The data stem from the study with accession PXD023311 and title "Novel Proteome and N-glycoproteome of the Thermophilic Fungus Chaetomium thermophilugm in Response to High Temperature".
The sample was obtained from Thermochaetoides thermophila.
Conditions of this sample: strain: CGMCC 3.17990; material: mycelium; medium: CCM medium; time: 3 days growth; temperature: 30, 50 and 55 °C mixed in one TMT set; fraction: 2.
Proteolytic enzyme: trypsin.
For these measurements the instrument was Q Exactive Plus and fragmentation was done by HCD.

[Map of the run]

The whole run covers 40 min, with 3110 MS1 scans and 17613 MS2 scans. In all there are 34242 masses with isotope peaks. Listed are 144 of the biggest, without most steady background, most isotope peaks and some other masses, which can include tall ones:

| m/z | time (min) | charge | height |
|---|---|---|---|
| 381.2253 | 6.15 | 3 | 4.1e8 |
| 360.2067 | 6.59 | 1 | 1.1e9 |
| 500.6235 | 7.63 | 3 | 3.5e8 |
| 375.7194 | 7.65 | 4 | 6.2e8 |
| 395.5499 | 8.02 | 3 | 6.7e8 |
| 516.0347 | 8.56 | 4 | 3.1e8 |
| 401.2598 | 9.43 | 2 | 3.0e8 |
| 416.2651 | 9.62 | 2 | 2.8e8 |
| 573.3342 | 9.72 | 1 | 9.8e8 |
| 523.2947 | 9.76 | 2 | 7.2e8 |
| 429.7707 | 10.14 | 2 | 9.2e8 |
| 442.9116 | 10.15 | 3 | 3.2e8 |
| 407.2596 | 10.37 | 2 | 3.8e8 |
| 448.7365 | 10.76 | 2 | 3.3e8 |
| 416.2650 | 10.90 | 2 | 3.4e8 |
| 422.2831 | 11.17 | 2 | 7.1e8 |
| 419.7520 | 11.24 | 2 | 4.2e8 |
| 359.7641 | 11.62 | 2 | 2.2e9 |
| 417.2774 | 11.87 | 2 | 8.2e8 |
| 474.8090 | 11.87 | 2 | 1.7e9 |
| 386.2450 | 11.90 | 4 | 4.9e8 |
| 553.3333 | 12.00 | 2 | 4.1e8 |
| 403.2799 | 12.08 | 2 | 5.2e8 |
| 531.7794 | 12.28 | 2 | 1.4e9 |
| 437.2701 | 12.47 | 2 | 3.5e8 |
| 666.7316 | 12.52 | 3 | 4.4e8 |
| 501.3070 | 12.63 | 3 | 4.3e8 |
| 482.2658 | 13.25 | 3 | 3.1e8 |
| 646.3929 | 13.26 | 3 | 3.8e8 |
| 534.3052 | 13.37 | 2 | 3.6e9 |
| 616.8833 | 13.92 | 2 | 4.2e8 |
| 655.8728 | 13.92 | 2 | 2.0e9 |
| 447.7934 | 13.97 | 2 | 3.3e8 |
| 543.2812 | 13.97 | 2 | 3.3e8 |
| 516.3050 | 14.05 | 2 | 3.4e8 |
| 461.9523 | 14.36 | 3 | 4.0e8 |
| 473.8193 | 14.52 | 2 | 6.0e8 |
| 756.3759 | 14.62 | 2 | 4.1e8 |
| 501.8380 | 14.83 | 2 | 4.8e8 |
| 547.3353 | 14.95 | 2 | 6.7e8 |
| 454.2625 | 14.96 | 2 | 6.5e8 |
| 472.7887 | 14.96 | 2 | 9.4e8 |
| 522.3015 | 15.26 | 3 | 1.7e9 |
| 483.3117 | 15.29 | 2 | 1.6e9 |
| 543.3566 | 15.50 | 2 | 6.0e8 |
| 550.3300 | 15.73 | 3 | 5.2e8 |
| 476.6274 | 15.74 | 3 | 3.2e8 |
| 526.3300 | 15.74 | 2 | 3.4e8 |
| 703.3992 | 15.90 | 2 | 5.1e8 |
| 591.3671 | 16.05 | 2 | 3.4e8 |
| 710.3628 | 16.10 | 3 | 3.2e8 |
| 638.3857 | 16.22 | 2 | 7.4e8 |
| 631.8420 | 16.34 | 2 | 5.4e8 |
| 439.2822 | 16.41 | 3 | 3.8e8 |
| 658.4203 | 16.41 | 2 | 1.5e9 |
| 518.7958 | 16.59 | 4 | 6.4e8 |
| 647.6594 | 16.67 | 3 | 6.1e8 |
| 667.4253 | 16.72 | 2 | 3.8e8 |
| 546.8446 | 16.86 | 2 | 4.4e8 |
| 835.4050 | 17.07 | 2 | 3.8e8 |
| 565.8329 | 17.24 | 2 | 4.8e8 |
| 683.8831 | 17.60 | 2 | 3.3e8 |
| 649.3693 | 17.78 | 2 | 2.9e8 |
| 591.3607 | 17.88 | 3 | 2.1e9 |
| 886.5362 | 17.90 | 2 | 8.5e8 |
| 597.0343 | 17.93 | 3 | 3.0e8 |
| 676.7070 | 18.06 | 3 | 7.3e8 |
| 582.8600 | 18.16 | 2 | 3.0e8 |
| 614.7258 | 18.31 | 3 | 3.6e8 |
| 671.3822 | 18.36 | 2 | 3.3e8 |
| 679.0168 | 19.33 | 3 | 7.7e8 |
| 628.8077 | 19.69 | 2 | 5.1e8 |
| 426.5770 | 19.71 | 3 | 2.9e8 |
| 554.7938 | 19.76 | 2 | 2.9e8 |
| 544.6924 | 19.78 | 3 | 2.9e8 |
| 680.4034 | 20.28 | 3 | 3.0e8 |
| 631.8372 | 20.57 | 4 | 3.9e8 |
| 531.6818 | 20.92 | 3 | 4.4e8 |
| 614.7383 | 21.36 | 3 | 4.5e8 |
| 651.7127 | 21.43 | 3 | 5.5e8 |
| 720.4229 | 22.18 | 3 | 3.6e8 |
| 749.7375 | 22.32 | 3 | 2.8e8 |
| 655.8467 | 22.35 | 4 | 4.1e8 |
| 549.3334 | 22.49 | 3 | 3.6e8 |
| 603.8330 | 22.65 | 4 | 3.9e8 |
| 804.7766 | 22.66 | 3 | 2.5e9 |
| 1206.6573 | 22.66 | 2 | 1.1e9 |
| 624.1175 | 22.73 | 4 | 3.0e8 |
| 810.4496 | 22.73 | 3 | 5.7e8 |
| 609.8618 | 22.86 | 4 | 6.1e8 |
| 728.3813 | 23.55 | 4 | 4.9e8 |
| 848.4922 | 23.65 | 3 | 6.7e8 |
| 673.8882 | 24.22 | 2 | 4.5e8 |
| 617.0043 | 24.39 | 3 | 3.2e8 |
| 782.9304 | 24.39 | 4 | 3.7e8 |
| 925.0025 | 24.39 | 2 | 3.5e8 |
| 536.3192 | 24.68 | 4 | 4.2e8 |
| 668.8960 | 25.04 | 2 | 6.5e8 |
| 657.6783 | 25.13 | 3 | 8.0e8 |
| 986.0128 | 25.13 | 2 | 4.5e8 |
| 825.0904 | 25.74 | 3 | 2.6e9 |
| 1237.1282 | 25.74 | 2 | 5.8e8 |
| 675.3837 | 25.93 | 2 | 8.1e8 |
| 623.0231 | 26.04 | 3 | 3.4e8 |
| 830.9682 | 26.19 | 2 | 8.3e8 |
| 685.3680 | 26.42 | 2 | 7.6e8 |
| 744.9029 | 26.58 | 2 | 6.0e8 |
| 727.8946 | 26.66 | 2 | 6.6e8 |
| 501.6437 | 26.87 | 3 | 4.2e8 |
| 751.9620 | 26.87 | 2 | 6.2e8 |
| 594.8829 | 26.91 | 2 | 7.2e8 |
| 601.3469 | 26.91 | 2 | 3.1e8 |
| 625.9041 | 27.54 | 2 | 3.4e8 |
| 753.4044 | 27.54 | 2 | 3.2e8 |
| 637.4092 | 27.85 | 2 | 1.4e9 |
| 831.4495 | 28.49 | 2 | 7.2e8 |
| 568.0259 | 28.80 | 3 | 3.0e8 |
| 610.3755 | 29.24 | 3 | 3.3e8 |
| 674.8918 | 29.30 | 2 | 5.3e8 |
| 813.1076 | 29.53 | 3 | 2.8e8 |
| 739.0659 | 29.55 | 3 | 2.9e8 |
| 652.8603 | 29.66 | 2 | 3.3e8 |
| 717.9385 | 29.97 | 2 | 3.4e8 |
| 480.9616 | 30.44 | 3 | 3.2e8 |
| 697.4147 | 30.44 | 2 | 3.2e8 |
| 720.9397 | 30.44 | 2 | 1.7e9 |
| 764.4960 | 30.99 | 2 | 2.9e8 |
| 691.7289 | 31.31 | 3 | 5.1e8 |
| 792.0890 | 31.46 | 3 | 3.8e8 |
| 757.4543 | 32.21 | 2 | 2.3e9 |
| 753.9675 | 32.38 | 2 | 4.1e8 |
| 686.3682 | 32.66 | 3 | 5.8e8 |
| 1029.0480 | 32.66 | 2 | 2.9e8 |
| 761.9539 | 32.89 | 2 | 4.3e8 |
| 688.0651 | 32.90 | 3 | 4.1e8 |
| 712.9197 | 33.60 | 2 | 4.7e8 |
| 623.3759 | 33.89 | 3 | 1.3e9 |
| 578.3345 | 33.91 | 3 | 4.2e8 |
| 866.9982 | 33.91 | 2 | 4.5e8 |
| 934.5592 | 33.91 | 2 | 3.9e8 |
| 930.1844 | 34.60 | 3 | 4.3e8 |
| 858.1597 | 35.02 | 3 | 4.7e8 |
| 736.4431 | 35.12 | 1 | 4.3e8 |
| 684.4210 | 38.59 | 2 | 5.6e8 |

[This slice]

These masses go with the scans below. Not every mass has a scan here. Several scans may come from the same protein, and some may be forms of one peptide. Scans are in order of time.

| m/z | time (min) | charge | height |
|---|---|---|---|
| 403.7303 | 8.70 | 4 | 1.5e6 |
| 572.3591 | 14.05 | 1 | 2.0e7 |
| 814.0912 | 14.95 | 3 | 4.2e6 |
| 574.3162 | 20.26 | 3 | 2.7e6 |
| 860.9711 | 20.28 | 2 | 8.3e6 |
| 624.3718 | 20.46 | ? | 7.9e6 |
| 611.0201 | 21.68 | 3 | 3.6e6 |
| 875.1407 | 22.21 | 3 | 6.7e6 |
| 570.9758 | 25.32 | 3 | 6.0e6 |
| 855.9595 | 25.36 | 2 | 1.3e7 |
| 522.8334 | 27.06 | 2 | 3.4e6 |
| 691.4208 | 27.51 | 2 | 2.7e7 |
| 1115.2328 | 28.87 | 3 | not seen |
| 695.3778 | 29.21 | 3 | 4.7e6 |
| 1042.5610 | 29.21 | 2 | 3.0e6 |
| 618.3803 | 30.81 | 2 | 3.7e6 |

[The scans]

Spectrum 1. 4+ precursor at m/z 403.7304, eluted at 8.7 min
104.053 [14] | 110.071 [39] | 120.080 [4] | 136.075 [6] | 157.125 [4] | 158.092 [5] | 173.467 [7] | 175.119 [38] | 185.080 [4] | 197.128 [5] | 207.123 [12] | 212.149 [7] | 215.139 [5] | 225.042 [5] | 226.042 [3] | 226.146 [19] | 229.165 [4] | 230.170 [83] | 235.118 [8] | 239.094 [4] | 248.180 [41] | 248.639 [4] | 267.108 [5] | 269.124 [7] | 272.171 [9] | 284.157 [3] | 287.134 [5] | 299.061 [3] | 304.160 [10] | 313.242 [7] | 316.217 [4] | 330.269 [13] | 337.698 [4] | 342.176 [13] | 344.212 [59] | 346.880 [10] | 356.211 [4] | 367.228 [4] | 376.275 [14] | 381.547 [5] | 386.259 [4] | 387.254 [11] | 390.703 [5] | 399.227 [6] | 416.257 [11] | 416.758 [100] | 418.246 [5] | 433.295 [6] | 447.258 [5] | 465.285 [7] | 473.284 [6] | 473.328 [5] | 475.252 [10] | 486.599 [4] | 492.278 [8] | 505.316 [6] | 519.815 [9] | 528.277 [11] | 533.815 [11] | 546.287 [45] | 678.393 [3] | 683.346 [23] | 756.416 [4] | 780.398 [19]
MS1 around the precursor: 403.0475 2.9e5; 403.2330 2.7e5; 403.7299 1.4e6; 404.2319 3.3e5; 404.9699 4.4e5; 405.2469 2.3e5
Explained peaks:
mz,ion
175.12,y1 +R
304.16,y2 +E
546.29,y4 +EI
683.35,y5 +H
342.18,y5^2
780.40,y6 +P
390.70,y6^2
344.21,b1 +[TMT6plex]-N
475.25,b2 +M
416.76,b3^2 +K[TMT6plex]
465.29,b4^2 +P
533.82,b5^2 +H
356.21,b5^3
399.23,b6^3 +E
158.09,y1-NH3
287.13,y2-NH3
528.28,y4-H2O
316.22,a1
447.26,a2
207.12,int(PH-CO)
235.12,int(PH)
267.11,int(HE)
104.05,imm M
110.07,imm H
230.17,cleaved tag
Likeliest peptide: [TMT6plex]-NMK[TMT6plex]PHEIER
P(correct): 0.99
Protein: Serine-threonine protein kinase-like protein (CTHT_0071600, G0SFP5, Chaetomium thermophilum)

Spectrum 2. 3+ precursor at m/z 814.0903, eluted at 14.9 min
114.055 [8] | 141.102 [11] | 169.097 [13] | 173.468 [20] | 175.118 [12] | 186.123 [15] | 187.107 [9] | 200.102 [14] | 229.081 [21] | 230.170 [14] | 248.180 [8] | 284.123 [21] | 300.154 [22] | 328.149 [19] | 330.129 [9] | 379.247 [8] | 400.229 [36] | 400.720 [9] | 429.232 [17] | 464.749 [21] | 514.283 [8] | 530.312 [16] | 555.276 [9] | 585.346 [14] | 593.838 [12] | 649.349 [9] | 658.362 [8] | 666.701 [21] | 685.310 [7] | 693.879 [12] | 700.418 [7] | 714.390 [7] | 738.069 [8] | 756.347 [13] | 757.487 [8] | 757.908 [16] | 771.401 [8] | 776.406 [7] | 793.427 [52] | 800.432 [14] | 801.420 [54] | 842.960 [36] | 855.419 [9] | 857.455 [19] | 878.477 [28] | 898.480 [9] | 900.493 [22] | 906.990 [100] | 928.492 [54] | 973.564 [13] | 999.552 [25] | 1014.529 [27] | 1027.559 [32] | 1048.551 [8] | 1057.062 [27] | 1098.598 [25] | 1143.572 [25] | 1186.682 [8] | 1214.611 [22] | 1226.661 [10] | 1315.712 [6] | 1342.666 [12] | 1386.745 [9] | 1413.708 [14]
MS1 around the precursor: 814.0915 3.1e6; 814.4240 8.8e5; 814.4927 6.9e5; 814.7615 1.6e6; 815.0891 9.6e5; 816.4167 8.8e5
Explained peaks: none
Likeliest peptide: no reliable match

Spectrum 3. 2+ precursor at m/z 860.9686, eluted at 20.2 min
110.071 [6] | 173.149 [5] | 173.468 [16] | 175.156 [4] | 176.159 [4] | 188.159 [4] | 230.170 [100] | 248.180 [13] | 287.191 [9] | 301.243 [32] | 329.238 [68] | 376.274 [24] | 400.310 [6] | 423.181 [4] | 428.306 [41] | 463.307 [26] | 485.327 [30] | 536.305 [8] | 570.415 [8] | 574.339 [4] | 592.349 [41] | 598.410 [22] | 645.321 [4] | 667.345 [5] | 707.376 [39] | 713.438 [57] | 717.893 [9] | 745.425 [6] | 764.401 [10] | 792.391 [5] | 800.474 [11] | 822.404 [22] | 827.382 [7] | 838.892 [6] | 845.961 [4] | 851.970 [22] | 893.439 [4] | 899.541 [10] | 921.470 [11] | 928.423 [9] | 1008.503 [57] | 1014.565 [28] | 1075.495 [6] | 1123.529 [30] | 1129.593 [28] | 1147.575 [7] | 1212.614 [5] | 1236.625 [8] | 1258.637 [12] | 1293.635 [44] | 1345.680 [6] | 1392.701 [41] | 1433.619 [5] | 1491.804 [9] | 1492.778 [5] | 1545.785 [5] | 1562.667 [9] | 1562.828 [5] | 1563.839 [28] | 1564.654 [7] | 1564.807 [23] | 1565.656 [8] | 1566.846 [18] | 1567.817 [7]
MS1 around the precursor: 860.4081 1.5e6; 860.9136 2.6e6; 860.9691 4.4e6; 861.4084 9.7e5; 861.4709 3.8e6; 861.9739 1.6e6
Explained peaks:
mz,ion
376.27,y1 +K[TMT6plex]
463.31,y2 +S
592.35,y3 +E
707.38,y4 +D
822.40,y5 +D
921.47,y6 +V
1008.50,y7 +S
1123.53,y8 +D
1293.64,y10 +GI
1392.70,y11 +V
329.24,b1 +[TMT6plex]-V
428.31,b2 +V
485.33,b3 +G
598.41,b4 +I
713.44,b5 +D
800.47,b6 +S
899.54,b7 +V
1014.57,b8 +D
1129.59,b9 +D
1258.64,b10 +E
574.34,y3-H2O
301.24,a1
400.31,a2
570.42,a4
851.97,p-H2O^2
230.17,cleaved tag
Likeliest peptide: [TMT6plex]-VVGIDSVDDESK[TMT6plex]
P(correct): 0.99
Protein: AMP deaminase (CTHT_0003200, G0RZJ7, Chaetomium thermophilum)
Likely interfering peptide: [TMT6plex]-GPTC[Carbamidomethyl]FTC[Carbamidomethyl]MC[Carbamidomethyl]K[TMT6plex], charge 2, m/z 860.40; its peaks: y2 536.31, b4 645.32, y3 667.35, b5 792.39, b6 893.44, y5 928.42, y6 1075.50, y9 1433.62

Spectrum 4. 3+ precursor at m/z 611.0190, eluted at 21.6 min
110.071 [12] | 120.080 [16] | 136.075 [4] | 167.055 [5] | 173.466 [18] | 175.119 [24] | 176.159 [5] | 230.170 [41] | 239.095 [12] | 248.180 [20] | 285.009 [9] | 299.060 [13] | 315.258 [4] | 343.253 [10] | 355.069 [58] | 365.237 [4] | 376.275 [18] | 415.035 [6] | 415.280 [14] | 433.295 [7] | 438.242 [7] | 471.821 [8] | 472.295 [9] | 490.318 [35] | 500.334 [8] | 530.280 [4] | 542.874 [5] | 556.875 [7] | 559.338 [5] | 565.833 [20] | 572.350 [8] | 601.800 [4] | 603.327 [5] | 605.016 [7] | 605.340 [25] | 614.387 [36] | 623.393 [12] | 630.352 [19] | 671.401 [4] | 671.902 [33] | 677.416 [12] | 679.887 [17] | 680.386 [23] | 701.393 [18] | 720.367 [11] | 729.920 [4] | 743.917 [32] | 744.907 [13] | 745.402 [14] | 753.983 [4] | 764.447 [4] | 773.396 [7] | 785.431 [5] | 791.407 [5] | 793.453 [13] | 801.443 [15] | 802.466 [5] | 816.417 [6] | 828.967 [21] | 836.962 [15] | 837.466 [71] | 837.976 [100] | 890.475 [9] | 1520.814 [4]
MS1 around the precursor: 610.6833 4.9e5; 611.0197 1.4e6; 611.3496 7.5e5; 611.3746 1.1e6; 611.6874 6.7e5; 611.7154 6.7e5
Explained peaks:
mz,ion
175.12,y1 +R
572.35,y5
701.39,y6 +E
816.42,y7 +D
680.39,y9^2 +WK[TMT6plex]
744.91,y10^2 +E
343.25,b1 +[TMT6plex]-L
472.30,b2 +E
565.83,b5^2 +WK[TMT6plex]D
630.35,b6^2 +E
679.89,b7^2 +V
743.92,b8^2 +Q
793.45,b9^2 +V
828.97,b10^2 +A
315.26,a1
605.02,p-H2O^3
605.34,p-NH3^3
230.17,cleaved tag
Likeliest peptide: [TMT6plex]-LEWK[TMT6plex]DEVQVAR
P(correct): 0.99
Protein: Uncharacterized protein (CTHT_0054300, G0SBP4, Chaetomium thermophilum)

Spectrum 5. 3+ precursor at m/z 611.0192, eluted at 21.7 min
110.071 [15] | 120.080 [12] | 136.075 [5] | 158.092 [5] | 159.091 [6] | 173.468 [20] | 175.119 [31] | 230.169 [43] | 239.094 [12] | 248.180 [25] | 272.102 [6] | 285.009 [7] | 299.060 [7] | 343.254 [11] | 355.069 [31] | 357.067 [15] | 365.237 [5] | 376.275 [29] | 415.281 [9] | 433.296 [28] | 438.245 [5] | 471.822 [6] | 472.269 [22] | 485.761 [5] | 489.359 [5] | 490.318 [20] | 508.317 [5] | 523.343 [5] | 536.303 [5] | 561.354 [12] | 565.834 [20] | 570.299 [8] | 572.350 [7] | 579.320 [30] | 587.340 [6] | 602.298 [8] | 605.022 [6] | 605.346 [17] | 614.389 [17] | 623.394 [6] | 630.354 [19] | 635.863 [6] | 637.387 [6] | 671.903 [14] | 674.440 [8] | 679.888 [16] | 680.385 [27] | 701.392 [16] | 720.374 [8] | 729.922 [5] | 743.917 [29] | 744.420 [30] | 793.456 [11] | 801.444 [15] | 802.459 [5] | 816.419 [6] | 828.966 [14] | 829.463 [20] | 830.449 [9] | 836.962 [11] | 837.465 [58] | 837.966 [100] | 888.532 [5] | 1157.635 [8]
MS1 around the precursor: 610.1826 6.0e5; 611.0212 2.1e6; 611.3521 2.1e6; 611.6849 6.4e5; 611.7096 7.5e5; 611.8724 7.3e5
Same precursor as scan 4 and at about the same time. The peaks in common include that scan's b8^2, b9^2, b10^2, y1, y5, y6, y7 and y9^2.
Explained peaks:
mz,ion
175.12,y1 +R
572.35,y5
701.39,y6 +E
816.42,y7 +D
587.34,y8^2 +K[TMT6plex]
680.39,y9^2 +W
343.25,b1 +[TMT6plex]-L
508.32,b4^2 +EWK[TMT6plex]
565.83,b5^2 +D
630.35,b6^2 +E
679.89,b7^2 +V
743.92,b8^2 +Q
793.46,b9^2 +V
828.97,b10^2 +A
158.09,y1-NH3
605.02,p-H2O^3
605.35,p-NH3^3
159.09,imm W
230.17,cleaved tag
744.42,b8^2 13C
829.46,b10^2 13C
Likeliest peptide: [TMT6plex]-LEWK[TMT6plex]DEVQVAR
P(correct): 0.99
Protein: Uncharacterized protein (CTHT_0054300, G0SBP4, Chaetomium thermophilum)

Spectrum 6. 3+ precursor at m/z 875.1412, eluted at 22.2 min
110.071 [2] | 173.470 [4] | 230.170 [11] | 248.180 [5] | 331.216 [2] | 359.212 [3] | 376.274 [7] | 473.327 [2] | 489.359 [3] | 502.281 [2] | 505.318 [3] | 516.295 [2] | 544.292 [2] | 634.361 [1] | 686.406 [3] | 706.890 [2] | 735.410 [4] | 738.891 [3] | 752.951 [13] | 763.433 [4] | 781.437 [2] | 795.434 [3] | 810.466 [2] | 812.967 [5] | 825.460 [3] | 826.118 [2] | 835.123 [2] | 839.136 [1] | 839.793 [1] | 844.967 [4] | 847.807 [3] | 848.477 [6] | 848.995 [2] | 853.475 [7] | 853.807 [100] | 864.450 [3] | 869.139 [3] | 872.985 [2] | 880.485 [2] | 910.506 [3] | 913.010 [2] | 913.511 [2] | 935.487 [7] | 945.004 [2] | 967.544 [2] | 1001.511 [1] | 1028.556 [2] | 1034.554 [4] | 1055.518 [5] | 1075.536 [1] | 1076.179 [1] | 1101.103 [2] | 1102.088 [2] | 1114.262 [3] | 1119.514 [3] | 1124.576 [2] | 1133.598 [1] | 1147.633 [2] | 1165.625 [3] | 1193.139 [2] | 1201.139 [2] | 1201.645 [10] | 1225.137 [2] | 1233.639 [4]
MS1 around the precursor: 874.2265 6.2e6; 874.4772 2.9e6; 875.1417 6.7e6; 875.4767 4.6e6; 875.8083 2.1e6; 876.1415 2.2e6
Explained peaks:
mz,ion
376.27,y1 +K[TMT6plex]
505.32,y2 +E
634.36,y3 +E
735.41,y4 +T
864.45,y5 +E
935.49,y6 +A
1034.55,y7 +V
1147.63,y8 +L
752.95,y9^2 +K[TMT6plex]
810.47,y10^2 +D
910.51,y12^2 +AE
359.21,b1 +[TMT6plex]-E
544.29,b3 +GQ
1119.51,b8
738.89,b9^2 +K[TMT6plex]
795.43,b10^2 +L
844.97,b11^2 +V
880.49,b12^2 +A
945.00,b13^2 +E
1124.58,b16^2 +TEE
1055.52,b8-CH4SO
331.22,a1
516.30,a3
853.81,p-CH4SO^3
869.14,p-H2O^3
230.17,cleaved tag
Likeliest peptide: [TMT6plex]-EGQM[Oxidation]IAEDK[TMT6plex]LVAETEEK[TMT6plex]
P(correct): 0.99
Protein: Uncharacterized protein (CTHT_0029880, G0S8H3, Chaetomium thermophilum)

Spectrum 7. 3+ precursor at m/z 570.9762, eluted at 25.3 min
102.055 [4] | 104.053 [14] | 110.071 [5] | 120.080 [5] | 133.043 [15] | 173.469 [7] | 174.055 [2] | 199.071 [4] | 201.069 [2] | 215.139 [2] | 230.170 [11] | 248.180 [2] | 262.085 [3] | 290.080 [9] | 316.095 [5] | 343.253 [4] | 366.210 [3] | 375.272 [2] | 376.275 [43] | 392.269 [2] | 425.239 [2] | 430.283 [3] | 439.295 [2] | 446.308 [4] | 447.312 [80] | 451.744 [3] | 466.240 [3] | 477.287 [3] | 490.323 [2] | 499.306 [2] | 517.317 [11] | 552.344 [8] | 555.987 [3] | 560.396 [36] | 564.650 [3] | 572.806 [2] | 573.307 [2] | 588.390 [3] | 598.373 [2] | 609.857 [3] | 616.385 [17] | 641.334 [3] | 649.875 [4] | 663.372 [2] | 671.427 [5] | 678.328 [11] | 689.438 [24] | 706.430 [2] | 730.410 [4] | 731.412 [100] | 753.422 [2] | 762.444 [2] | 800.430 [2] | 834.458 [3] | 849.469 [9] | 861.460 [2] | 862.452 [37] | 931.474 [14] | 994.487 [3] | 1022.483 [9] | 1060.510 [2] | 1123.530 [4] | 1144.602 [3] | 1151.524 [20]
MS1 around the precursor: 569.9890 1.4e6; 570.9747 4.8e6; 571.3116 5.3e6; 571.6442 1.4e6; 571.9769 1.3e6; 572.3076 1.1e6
Explained peaks:
mz,ion
376.28,y1 +K[TMT6plex]
447.31,y2 +A
560.40,y3 +L
689.44,y4 +E
849.47,y5 +C[Carbamidomethyl]
425.24,y5^2
343.25,b1 +[TMT6plex]-L
430.28,b2 +S
517.32,b3 +S
616.39,b4 +V
731.41,b5 +D
862.45,b6 +M
1022.48,b7 +C[Carbamidomethyl]
1151.52,b8 +E
671.43,y4-H2O
499.31,b3-H2O
598.37,b4-H2O
588.39,a4
834.46,a6
994.49,a7
1123.53,a8
262.09,int(C[Carbamidomethyl]E-CO)
290.08,int(C[Carbamidomethyl]E)
102.06,imm E
104.05,imm M
133.04,imm C(cam)
230.17,cleaved tag
Likeliest peptide: [TMT6plex]-LSSVDMC[Carbamidomethyl]ELAK[TMT6plex]
P(correct): 0.99
Protein: AMP deaminase (CTHT_0003200, G0RZJ7, Chaetomium thermophilum)

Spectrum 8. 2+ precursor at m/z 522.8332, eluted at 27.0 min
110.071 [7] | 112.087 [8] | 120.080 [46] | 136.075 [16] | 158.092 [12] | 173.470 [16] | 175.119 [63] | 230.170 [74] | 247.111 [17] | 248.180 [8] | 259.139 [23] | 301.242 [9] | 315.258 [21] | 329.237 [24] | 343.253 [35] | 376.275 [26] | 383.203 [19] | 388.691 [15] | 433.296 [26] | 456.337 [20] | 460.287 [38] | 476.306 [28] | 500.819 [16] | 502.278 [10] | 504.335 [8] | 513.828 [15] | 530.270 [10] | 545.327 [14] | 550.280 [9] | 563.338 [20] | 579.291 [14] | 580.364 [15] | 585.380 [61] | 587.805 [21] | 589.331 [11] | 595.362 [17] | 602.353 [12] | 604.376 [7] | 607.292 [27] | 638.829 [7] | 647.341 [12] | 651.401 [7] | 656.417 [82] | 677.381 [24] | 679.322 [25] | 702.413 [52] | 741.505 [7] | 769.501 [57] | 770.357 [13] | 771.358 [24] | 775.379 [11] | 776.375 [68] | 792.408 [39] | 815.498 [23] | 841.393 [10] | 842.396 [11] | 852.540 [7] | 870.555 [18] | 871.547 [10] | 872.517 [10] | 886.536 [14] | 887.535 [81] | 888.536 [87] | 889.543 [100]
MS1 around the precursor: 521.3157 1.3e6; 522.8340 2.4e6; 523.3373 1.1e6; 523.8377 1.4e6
Explained peaks:
mz,ion
175.12,y1 +R
460.29,y4 +ALT
589.33,y5 +E
702.41,y6 +L
343.25,b1 +[TMT6plex]-I
456.34,b2 +L
585.38,b3 +E
656.42,b4 +A
769.50,b5 +L
870.56,b6 +T
158.09,y1-NH3
259.14,y2-NH3
852.54,b6-H2O
315.26,a1
741.51,a5
513.83,p-H2O^2
112.09,imm R-NH3
230.17,cleaved tag
Likeliest peptide: [TMT6plex]-ILEALTR
P(correct): 0.99
Protein: tRNA-dihydrouridine synthase-like protein (CTHT_0053870, G0SBK2, Chaetomium thermophilum)

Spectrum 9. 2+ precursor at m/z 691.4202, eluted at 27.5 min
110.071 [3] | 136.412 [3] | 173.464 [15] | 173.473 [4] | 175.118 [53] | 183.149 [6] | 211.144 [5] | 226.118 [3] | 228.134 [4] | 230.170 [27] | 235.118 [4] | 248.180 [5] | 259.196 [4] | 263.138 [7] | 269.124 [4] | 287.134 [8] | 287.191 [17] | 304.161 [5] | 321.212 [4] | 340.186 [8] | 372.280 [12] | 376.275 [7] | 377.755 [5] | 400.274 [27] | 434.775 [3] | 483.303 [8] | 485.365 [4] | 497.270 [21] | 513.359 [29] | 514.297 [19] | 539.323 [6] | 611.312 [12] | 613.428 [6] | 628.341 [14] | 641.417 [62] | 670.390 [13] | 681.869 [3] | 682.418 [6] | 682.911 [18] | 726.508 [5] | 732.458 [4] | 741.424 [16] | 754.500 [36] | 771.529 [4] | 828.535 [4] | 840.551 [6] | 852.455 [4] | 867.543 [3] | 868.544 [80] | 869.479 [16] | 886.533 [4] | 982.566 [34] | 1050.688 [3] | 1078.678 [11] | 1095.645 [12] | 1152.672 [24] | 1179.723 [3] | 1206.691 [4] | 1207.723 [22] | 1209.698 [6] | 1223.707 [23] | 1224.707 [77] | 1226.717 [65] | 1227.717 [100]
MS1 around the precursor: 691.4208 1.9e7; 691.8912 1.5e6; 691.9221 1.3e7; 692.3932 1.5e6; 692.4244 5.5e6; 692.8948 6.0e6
Explained peaks:
mz,ion
175.12,y1 +R
304.16,y2 +E
514.30,y4 +PL
628.34,y5 +N
741.42,y6 +I
869.48,y7 +Q
982.57,y8 +L
1095.65,y9 +L
287.19,b1 +[TMT6plex]-G
400.27,b2 +L
513.36,b3 +L
641.42,b4 +Q
754.50,b5 +I
868.54,b6 +N
1078.68,b8 +PL
1207.72,b9 +E
287.13,y2-NH3
497.27,y4-NH3
611.31,y5-NH3
852.46,y7-NH3
539.32,y9-H2O^2
259.20,a1
372.28,a2
485.37,a3
726.51,a5
840.55,a6
1050.69,a8
1179.72,a9
682.42,p-H2O^2
682.91,p-NH3^2
183.15,int(PL-CO)
211.14,int(PL)
228.13,int(IN)
340.19,int(PLE)
230.17,cleaved tag
Likeliest peptide: [TMT6plex]-GLLQINPLER
P(correct): 0.99
Protein: Serine-threonine protein kinase-like protein (CTHT_0071600, G0SFP5, Chaetomium thermophilum)

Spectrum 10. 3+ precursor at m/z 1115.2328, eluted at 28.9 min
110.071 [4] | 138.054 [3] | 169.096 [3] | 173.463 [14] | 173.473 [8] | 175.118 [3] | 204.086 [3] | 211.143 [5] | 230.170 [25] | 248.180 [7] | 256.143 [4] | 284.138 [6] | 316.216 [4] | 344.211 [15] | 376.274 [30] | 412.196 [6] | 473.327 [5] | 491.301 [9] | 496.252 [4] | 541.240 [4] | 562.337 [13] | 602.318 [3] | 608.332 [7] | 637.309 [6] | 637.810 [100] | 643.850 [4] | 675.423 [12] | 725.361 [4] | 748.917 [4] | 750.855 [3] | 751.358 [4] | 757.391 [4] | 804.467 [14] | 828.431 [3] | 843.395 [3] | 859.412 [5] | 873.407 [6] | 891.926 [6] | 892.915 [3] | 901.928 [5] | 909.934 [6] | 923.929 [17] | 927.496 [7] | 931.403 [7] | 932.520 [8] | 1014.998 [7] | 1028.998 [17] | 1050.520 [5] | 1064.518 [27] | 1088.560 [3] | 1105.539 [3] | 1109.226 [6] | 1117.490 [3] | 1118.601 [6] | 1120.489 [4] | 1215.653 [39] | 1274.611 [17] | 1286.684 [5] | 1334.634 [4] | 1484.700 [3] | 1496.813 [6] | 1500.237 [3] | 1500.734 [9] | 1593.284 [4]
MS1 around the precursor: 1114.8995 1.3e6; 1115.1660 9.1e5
Explained peaks:
mz,ion
376.27,y1 +K[TMT6plex]
491.30,y2 +D
562.34,y3 +A
675.42,y4 +L
804.47,y5 +E
932.52,y6 +Q
1118.60,y7 +W
1215.65,y8 +P
608.33,y8^2
1286.68,y9 +A
643.85,y9^2
1496.81,y11 +PL
748.92,y11^2
1500.24,y25^2
344.21,b1 +[TMT6plex]-N
496.25,b6^2
1274.61,b9 +PAD
637.81,b9^2
750.86,b11^2 +PE
873.41,b14^2 +SGT
923.93,b15^2 +T
1029.00,b17^2 +PL
1064.52,b18^2 +A
1334.63,b22^2
316.22,a1
1109.23,p-NH3^3
169.10,int(PA)
211.14,int(PL)
256.14,int(PW-CO)
284.14,int(PW)
412.20,int(PWQ)
541.24,int(PWQE)
725.36,int(PWQELA)
230.17,cleaved tag
751.36,b11^2 13C
1500.73,y25^2 13C
Likeliest peptide: [TMT6plex]-NPSC[Carbamidomethyl]FRPADPESGTTPLAPWQELADK[TMT6plex] via the M+1 peak
P(correct): 0.99
Protein: tRNA-dihydrouridine synthase-like protein (CTHT_0053870, G0SBK2, Chaetomium thermophilum)

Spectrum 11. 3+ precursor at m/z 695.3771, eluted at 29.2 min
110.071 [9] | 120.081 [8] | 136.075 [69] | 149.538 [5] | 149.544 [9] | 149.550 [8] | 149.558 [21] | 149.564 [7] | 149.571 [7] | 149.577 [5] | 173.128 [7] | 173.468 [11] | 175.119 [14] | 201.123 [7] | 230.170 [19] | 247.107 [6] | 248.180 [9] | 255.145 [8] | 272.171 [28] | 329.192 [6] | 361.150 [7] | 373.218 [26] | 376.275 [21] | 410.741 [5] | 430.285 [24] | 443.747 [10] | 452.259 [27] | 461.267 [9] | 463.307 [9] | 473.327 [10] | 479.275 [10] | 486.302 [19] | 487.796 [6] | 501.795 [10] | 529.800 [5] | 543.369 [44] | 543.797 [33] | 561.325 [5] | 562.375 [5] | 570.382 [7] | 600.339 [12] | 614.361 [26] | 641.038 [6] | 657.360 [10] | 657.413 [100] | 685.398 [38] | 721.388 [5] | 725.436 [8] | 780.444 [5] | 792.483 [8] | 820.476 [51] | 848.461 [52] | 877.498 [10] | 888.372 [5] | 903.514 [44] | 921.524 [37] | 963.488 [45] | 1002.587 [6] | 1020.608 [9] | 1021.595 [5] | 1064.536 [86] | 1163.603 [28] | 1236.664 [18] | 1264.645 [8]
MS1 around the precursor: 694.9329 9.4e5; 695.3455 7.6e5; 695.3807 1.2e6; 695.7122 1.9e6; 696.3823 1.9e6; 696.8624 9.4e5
Explained peaks:
mz,ion
175.12,y1 +R
272.17,y2 +P
373.22,y3 +T
486.30,y4 +I
614.36,y5 +Q
685.40,y6 +A
848.46,y7 +Y
963.49,y8 +D
1064.54,y9 +T
1163.60,y10 +V
1264.65,y11 +T
430.29,b2 +[TMT6plex]-SL
543.37,b3 +L
657.41,b4 +N
820.48,b5 +Y
921.52,b6 +T
1236.66,b9 +VTD
255.15,y2-NH3
903.51,b6-H2O
1002.59,b7-H2O
792.48,a5
173.13,int(TV-CO)
201.12,int(TV)
136.08,imm Y
230.17,cleaved tag
Likeliest peptide: [TMT6plex]-SLLNYTVTDYAQITPR
P(correct): 0.99
Protein: Integral membrane protein (CTHT_0048780, G0SB39, Chaetomium thermophilum)

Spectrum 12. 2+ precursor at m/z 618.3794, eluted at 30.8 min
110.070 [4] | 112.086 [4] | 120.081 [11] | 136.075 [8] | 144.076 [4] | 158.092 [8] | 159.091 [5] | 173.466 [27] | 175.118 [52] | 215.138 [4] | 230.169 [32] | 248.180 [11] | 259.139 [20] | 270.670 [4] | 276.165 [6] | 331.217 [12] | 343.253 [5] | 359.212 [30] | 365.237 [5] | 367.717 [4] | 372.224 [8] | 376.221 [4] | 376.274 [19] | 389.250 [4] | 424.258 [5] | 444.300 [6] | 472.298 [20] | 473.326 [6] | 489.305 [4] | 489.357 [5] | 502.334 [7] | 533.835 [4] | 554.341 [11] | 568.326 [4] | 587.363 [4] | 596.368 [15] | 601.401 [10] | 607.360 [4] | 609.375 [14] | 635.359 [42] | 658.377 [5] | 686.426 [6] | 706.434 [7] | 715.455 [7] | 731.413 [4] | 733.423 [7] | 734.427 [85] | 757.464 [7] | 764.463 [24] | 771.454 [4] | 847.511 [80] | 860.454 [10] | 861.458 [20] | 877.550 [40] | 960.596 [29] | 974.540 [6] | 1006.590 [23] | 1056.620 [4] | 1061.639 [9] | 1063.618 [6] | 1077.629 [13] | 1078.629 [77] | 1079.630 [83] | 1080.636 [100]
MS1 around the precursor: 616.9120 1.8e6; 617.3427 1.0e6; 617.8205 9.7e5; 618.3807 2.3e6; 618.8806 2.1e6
Explained peaks:
mz,ion
175.12,y1 +R
276.17,y2 +T
389.25,y3 +L
502.33,y4 +L
601.40,y5 +V
764.46,y6 +Y
877.55,y7 +L
359.21,b1 +[TMT6plex]-E
472.30,b2 +L
635.36,b3 +Y
734.43,b4 +V
847.51,b5 +L
960.60,b6 +L
1061.64,b7 +T
158.09,y1-NH3
259.14,y2-NH3
372.22,y3-NH3
331.22,a1
444.30,a2
607.36,a3
706.43,a4
609.38,p-H2O^2
215.14,int(LT)
376.22,int(LYV)
489.31,int(LYVL)
112.09,imm R-NH3
136.08,imm Y
230.17,cleaved tag
Likeliest peptide: [TMT6plex]-ELYVLLTR
P(correct): 0.99
Protein: Uncharacterized protein (CTHT_0054300, G0SBP4, Chaetomium thermophilum)

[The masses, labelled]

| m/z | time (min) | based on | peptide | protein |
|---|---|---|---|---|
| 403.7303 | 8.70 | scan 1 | [TMT6plex]-NMK[TMT6plex]PHEIER | Serine-threonine protein kinase-like protein (G0SFP5) |
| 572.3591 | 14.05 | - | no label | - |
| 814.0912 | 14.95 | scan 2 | no label | - |
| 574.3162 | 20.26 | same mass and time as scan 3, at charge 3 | [TMT6plex]-VVGIDSVDDESK[TMT6plex] | AMP deaminase (G0RZJ7) |
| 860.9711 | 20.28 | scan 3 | [TMT6plex]-VVGIDSVDDESK[TMT6plex] | AMP deaminase (G0RZJ7) |
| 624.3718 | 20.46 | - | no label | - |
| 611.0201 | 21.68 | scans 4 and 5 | [TMT6plex]-LEWK[TMT6plex]DEVQVAR | Uncharacterized protein (G0SBP4) |
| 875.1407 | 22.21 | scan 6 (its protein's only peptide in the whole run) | [TMT6plex]-EGQM[Oxidation]IAEDK[TMT6plex]LVAETEEK[TMT6plex] | Uncharacterized protein (G0S8H3) (rests on one peptide) |
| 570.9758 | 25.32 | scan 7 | [TMT6plex]-LSSVDMC[Carbamidomethyl]ELAK[TMT6plex] | AMP deaminase (G0RZJ7) |
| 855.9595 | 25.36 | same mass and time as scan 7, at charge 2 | [TMT6plex]-LSSVDMC[Carbamidomethyl]ELAK[TMT6plex] | AMP deaminase (G0RZJ7) |
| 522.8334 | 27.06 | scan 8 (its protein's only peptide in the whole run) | [TMT6plex]-ILEALTR | tRNA-dihydrouridine synthase-like protein (G0SBK2) (rests on one peptide) |
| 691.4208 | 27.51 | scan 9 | [TMT6plex]-GLLQINPLER | Serine-threonine protein kinase-like protein (G0SFP5) |
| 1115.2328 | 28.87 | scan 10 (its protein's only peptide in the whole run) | [TMT6plex]-NPSC[Carbamidomethyl]FRPADPESGTTPLAPWQELADK[TMT6plex] via the M+1 peak | tRNA-dihydrouridine synthase-like protein (G0SBK2) (rests on one peptide) |
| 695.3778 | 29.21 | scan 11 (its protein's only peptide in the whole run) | [TMT6plex]-SLLNYTVTDYAQITPR | Integral membrane protein (G0SB39) (rests on one peptide) |
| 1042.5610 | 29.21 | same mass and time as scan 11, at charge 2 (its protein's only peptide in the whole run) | [TMT6plex]-SLLNYTVTDYAQITPR | Integral membrane protein (G0SB39) (rests on one peptide) |
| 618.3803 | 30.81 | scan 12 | [TMT6plex]-ELYVLLTR | Uncharacterized protein (G0SBP4) |

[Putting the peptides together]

- Scans 1 and 9: 2 peptides of Serine-threonine protein kinase-like protein (CTHT_0071600, G0SFP5, Chaetomium thermophilum). These scans cover residues 718-726 and 740-749 of its 1016 residues.
- Scans 3 and 7: 2 peptides of AMP deaminase (CTHT_0003200, G0RZJ7, Chaetomium thermophilum). These scans cover residues 724-735 and 891-901 of its 1142 residues.
- Scans 4, 5 and 12: 2 peptides of Uncharacterized protein (CTHT_0054300, G0SBP4, Chaetomium thermophilum). These scans cover residues 352-359 and 596-606 of its 1201 residues.
- Scans 8 and 10: 2 peptides of tRNA-dihydrouridine synthase-like protein (CTHT_0053870, G0SBK2, Chaetomium thermophilum). These scans cover residues 218-224 and 329-354 of its 484 residues.